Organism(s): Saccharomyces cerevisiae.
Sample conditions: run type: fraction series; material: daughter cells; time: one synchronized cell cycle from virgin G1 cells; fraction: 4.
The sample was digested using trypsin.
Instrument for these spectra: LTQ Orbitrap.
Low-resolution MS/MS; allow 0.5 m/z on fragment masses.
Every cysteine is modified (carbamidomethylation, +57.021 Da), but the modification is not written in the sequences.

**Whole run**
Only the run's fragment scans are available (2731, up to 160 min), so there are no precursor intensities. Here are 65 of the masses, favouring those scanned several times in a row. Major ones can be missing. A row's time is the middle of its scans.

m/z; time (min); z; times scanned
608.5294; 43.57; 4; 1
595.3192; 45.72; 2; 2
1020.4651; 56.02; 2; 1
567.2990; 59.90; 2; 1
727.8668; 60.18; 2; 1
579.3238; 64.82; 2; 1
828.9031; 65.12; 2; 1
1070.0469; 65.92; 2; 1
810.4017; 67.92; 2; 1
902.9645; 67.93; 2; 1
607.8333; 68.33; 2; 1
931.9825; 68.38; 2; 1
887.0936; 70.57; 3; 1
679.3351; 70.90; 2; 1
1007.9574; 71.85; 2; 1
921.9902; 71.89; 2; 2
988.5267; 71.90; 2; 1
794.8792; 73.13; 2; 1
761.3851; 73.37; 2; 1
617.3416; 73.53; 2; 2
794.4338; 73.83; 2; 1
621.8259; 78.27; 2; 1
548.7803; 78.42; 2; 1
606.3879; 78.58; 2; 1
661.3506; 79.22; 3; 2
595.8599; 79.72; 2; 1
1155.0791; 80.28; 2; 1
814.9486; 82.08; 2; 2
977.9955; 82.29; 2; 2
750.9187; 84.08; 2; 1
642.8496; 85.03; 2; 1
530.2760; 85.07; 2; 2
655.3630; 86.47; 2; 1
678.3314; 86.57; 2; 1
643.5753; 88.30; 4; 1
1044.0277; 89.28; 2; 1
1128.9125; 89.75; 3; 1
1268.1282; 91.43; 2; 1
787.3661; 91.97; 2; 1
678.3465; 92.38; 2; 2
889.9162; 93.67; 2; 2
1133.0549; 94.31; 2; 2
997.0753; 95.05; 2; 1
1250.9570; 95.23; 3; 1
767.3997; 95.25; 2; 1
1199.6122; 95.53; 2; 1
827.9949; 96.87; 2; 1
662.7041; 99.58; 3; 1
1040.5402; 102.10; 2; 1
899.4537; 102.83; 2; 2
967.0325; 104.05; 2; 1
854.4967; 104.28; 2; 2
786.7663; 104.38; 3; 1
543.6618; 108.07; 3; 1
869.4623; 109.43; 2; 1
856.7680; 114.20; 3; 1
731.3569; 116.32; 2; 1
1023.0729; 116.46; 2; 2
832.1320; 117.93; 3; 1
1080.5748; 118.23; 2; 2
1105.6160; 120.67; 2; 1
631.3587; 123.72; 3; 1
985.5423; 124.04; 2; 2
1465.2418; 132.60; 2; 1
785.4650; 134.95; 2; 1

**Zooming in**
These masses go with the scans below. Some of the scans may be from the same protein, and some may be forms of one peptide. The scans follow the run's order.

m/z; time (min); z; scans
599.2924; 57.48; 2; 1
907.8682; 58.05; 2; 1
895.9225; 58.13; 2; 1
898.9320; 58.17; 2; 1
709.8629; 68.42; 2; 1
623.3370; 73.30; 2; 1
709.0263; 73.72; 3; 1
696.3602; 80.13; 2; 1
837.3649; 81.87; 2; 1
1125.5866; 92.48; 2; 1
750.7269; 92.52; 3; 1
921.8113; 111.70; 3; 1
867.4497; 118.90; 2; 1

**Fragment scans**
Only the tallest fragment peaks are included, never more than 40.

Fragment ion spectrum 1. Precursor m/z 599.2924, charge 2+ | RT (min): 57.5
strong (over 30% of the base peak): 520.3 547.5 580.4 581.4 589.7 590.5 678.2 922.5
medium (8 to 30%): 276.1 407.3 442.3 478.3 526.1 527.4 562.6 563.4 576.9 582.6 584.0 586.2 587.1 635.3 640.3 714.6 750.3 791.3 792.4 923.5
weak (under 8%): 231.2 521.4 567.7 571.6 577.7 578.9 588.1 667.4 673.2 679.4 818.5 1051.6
Interpretation: FKGDDDIPYK
Est. probability: 99%
Not ruled out: none close
Peaks accounted for:
276.1: b2
407.3: y3
520.3: y4
521.4: y4+i
526.1: b9^2 or y9^2
590.5: precursor-H2O^2
635.3: y5
678.2: b6
679.4: b6+i
750.3: y6
791.3: b7
792.4: b7+i
922.5: y8
923.5: y8+i
1051.6: b9

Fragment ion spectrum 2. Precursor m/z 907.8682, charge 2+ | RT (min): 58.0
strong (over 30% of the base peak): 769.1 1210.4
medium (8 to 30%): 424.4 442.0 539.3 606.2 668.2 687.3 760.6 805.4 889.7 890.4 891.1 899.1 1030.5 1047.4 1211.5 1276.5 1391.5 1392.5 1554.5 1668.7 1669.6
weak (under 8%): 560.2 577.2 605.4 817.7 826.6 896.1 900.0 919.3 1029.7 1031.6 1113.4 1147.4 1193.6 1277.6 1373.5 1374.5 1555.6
Interpretation: YDYYYQNHEDYNK
Est. probability: 99%
Not ruled out: none close
Peaks accounted for:
424.4: y3
442.0: b3
539.3: y4
577.2: a4
605.4: b4
606.2: y9^2
668.2: y5
687.3: y10^2 or b10-H2O^2
769.1: y11^2
805.4: y6
826.6: y12^2
896.1: b6
899.1: precursor-H2O^2
919.3: y7
1030.5: y8-NH3
1031.6: y8-NH3+i
1047.4: y8
1147.4: b8
1193.6: y9-NH3
1210.4: y9
1211.5: y9+i
1276.5: b9
1277.6: b9+i
1391.5: b10
1392.5: b10+i
1554.5: b11
1555.6: b11+i
1668.7: b12
1669.6: b12+i

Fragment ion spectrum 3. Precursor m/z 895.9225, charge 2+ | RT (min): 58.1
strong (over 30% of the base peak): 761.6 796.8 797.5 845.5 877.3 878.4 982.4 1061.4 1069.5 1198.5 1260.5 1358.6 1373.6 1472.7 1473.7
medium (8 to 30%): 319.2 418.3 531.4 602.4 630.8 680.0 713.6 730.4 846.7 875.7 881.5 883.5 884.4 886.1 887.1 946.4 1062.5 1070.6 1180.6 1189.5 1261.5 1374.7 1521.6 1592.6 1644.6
Interpretation: VVAYCESHDQALVGDK
Est. probability: 99%
Not ruled out: none close
Peaks accounted for:
319.2: y3
418.3: y4
531.4: y5 or b9^2
602.4: y6
630.8: b11^2
680.0: y12^2
730.4: y7
761.6: y13^2
796.8: y14^2
845.5: y8
846.7: y8+i
887.1: precursor-H2O^2
946.4: b8
982.4: y9
1061.4: b9
1062.5: b9+i
1069.5: y10
1070.6: y10+i
1180.6: y11-H2O
1189.5: b10
1198.5: y11
1260.5: b11
1261.5: b11+i
1358.6: y12
1373.6: b12
1374.7: b12+i
1472.7: b13
1473.7: b13+i
1521.6: y13
1592.6: y14
1644.6: b15

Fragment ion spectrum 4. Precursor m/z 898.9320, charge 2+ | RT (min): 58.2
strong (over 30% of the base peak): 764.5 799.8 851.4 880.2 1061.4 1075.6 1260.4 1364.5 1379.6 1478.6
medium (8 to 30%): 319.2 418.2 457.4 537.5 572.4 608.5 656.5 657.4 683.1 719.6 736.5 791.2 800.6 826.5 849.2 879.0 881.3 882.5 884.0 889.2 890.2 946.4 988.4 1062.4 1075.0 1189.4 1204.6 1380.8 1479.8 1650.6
Against scan 3, the neutral mass is about 6.02 Da heavier. Shared peaks include that scan's b8, b9, b10 and b11. Moved by the same mass: scan 3's y6 to 608.5, y7 to 736.5, y8 to 851.4, y9 to 988.4, y10 to 1075.6.
Interpretation: VVAYCESHDQALVGDK(+6.02)
Est. probability: 99%
Not ruled out: none close
Peaks accounted for:
537.5: y5
608.5: y6
683.1: y12^2
736.5: y7
764.5: y13^2
791.2: b7-H2O or y14-H2O^2
799.8: y14^2
849.2: y15^2
851.4: y8
890.2: precursor-H2O^2
946.4: b8
988.4: y9
1061.4: b9
1062.4: b9+i
1075.6: y10
1189.4: b10
1204.6: y11
1260.4: b11
1364.5: y12

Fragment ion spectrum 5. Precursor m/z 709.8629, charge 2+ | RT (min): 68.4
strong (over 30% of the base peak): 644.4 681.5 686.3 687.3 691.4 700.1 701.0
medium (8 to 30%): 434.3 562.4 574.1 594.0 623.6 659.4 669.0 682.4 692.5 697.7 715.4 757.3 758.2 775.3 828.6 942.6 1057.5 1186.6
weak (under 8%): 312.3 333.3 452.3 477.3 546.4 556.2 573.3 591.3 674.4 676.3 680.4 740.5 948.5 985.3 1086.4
Interpretation: MTEDNIAPITSVK
Est. probability: 99%
Not ruled out: none close
Peaks accounted for:
333.3: y3
434.3: y4
477.3: b4
573.3: b5-H2O
574.1: b5-NH3
591.3: b5
594.0: y11^2
644.4: y6
676.3: a6
686.3: b6-H2O
687.3: b6-NH3
701.0: precursor-H2O^2
715.4: y7
757.3: b7-H2O
758.2: b7-NH3
775.3: b7
828.6: y8
942.6: y9
985.3: b9
1057.5: y10
1086.4: b10
1186.6: y11

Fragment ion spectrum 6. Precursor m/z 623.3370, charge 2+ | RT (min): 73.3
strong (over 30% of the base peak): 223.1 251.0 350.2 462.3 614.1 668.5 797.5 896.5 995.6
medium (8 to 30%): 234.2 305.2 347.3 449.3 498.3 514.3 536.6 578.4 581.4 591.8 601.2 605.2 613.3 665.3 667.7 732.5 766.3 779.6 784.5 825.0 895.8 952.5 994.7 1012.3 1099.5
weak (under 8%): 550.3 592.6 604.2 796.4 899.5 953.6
Interpretation: SYVVESLDISK(+6.02)
Est. probability: 99%
Not ruled out: none close
Peaks accounted for:
223.1: a2
234.2: b2-NH3
251.0: b2
350.2: b3
449.3: b4
498.3: y9^2
550.3: a5
578.4: b5
581.4: y5
614.1: precursor-H2O^2
665.3: b6
668.5: y6
797.5: y7
896.5: y8
995.6: y9

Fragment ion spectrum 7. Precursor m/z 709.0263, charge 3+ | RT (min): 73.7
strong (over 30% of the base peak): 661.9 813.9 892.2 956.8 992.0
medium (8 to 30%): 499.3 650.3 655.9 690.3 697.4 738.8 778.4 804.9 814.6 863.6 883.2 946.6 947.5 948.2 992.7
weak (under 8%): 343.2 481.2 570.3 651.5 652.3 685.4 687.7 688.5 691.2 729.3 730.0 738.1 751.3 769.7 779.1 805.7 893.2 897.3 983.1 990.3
Interpretation: none found

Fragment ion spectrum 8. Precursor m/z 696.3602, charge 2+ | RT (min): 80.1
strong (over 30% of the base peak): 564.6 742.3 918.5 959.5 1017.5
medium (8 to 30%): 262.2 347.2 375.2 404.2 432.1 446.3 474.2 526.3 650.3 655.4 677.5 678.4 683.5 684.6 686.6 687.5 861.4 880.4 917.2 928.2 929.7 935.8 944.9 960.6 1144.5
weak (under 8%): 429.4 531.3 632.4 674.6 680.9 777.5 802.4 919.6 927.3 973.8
Interpretation: FGGIVGLSEYDTK(+6.02)
Est. probability: 55%
Not ruled out: none close
Peaks accounted for:
262.2: b3
347.2: a4
375.2: b4
446.3: a5
474.2: b5
531.3: b6
687.5: precursor-H2O^2
861.4: y7
918.5: y8
919.6: y8+i
1017.5: y9

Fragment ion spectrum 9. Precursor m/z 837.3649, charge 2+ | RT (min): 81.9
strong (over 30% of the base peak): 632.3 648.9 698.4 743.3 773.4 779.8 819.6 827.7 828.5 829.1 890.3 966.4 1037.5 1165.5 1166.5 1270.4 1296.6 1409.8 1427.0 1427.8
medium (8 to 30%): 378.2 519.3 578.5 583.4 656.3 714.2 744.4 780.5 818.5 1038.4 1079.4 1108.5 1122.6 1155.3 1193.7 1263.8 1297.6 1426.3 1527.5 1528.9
Interpretation: DYVMGAFFSHDQEK
Est. probability: 99%
Not ruled out: none close
Peaks accounted for:
378.2: b3
519.3: y4
578.5: b10^2
583.4: y10^2
648.9: y11^2
656.3: y5
698.4: y12^2
743.3: y6
744.4: y6+i
779.8: y13^2
828.5: precursor-H2O^2
890.3: y7
1037.5: y8
1038.4: y8+i
1108.5: y9
1155.3: b10
1165.5: y10
1166.5: y10+i
1270.4: b11
1296.6: y11
1297.6: y11+i
1527.5: b13

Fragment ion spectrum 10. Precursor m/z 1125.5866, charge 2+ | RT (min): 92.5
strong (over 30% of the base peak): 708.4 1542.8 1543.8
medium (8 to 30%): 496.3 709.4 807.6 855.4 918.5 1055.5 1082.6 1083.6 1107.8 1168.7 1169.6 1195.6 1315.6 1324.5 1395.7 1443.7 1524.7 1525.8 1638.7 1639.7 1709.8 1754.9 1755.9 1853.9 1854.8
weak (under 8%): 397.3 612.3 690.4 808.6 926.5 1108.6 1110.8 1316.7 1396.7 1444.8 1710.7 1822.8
Interpretation: KGIEIAGGEAEIFQVPDVSYK
Est. probability: 99%
Not ruled out: none close
Peaks accounted for:
397.3: y3
496.3: y4
612.3: b6
690.4: y6-H2O
708.4: y6
807.6: y7
808.6: y7+i
855.4: b9
918.5: y8-NH3 or b18-H2O^2
926.5: b10
1055.5: b11
1082.6: y9
1083.6: y9+i
1168.7: b12
1169.6: b12+i
1195.6: y10
1315.6: b13
1316.7: b13+i
1324.5: y11
1395.7: y12
1396.7: y12+i
1443.7: b14
1444.8: b14+i
1524.7: y13
1542.8: b15
1543.8: b15+i
1638.7: y15
1639.7: y15+i
1709.8: y16
1710.7: y16+i
1754.9: b17
1755.9: b17+i
1822.8: y17
1853.9: b18
1854.8: b18+i

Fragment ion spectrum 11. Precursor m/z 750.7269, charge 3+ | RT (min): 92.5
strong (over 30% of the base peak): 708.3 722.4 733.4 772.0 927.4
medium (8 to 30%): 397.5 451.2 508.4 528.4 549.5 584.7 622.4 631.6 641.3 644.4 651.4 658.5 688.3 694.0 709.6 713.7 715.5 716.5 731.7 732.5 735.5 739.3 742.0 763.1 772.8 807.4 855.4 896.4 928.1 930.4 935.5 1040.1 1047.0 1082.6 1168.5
The same neutral mass as scan 10, at another charge and at about the same time. Shared peaks include scan 10's b12, y6, y7 and y9.
Interpretation: KGIEIAGGEAEIFQVPDVSYK
Est. probability: 90%
Not ruled out: none close
Peaks accounted for:
528.4: b11^2
584.7: b12^2
651.4: b7-H2O
658.5: b13^2
708.3: y6
722.4: b14^2
763.1: y13^2 or b15-H2O^2
772.0: b15^2
807.4: y7
855.4: b9 or y16^2
927.4: b18^2
935.5: y8
1082.6: y9
1168.5: b12

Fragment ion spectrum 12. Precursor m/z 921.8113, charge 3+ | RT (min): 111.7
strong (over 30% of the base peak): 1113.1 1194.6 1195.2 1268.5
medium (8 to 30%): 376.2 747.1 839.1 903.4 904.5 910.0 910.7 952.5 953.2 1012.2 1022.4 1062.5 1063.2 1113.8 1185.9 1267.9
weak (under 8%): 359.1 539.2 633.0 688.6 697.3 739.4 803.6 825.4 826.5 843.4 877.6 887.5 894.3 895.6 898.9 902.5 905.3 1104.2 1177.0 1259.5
Interpretation: NNFYTTLVQAIVENK(+6.02)PADSSPDLSK(+6.02)
Est. probability: 90%
Not ruled out: none close
Peaks accounted for:
359.1: b3-NH3
376.2: b3
539.2: b4
739.4: y7
747.1: b13^2
953.2: b8
1012.2: y19^2
1022.4: y10
1062.5: y20^2
1104.2: y21-H2O^2
1113.1: y21^2
1185.9: y22-H2O^2
1194.6: y22^2
1268.5: y23^2

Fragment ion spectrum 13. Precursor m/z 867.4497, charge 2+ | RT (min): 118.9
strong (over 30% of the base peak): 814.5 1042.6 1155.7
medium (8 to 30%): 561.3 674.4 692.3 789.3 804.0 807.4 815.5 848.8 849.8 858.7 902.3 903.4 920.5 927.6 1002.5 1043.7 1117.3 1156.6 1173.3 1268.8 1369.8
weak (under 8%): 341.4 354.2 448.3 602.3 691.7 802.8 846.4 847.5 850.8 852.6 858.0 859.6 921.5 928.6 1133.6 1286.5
Interpretation: CGFTLLDLPGVLSGER
Est. probability: 99%
Not ruled out: none close
Peaks accounted for:
561.3: y5
674.4: b6-H2O
692.3: b6
789.3: b7-H2O
807.4: b7
814.5: y8
815.5: y8+i
858.7: precursor-H2O^2
920.5: b8
921.5: b8+i
927.6: y9
928.6: y9+i
1042.6: y10
1043.7: y10+i
1155.7: y11
1156.6: y11+i
1268.8: y12
1369.8: y13

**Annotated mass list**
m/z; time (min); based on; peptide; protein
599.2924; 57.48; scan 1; FKGDDDIPYK; SAS10
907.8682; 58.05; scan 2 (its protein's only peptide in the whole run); YDYYYQNHEDYNK; MSC3 (rests on one peptide)
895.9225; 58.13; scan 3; VVAYCESHDQALVGDK; GLC3
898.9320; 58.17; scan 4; VVAYCESHDQALVGDK(+6.02); GLC3
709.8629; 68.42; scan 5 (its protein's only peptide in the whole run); MTEDNIAPITSVK; INO1 (rests on one peptide)
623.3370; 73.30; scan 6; SYVVESLDISK(+6.02); SCP160
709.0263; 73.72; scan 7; unknown; -
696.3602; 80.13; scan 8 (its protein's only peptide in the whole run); FGGIVGLSEYDTK(+6.02) (uncertain); PDR17, if the peptide is right (rests on one peptide)
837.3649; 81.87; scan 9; DYVMGAFFSHDQEK; PWP2
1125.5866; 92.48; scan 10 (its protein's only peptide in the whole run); KGIEIAGGEAEIFQVPDVSYK; RFS1 (rests on one peptide)
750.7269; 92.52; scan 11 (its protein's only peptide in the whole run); KGIEIAGGEAEIFQVPDVSYK; RFS1 (rests on one peptide)
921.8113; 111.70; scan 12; NNFYTTLVQAIVENK(+6.02)PADSSPDLSK(+6.02); MNN5
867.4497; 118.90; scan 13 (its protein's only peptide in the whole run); CGFTLLDLPGVLSGER; MRF1 (rests on one peptide)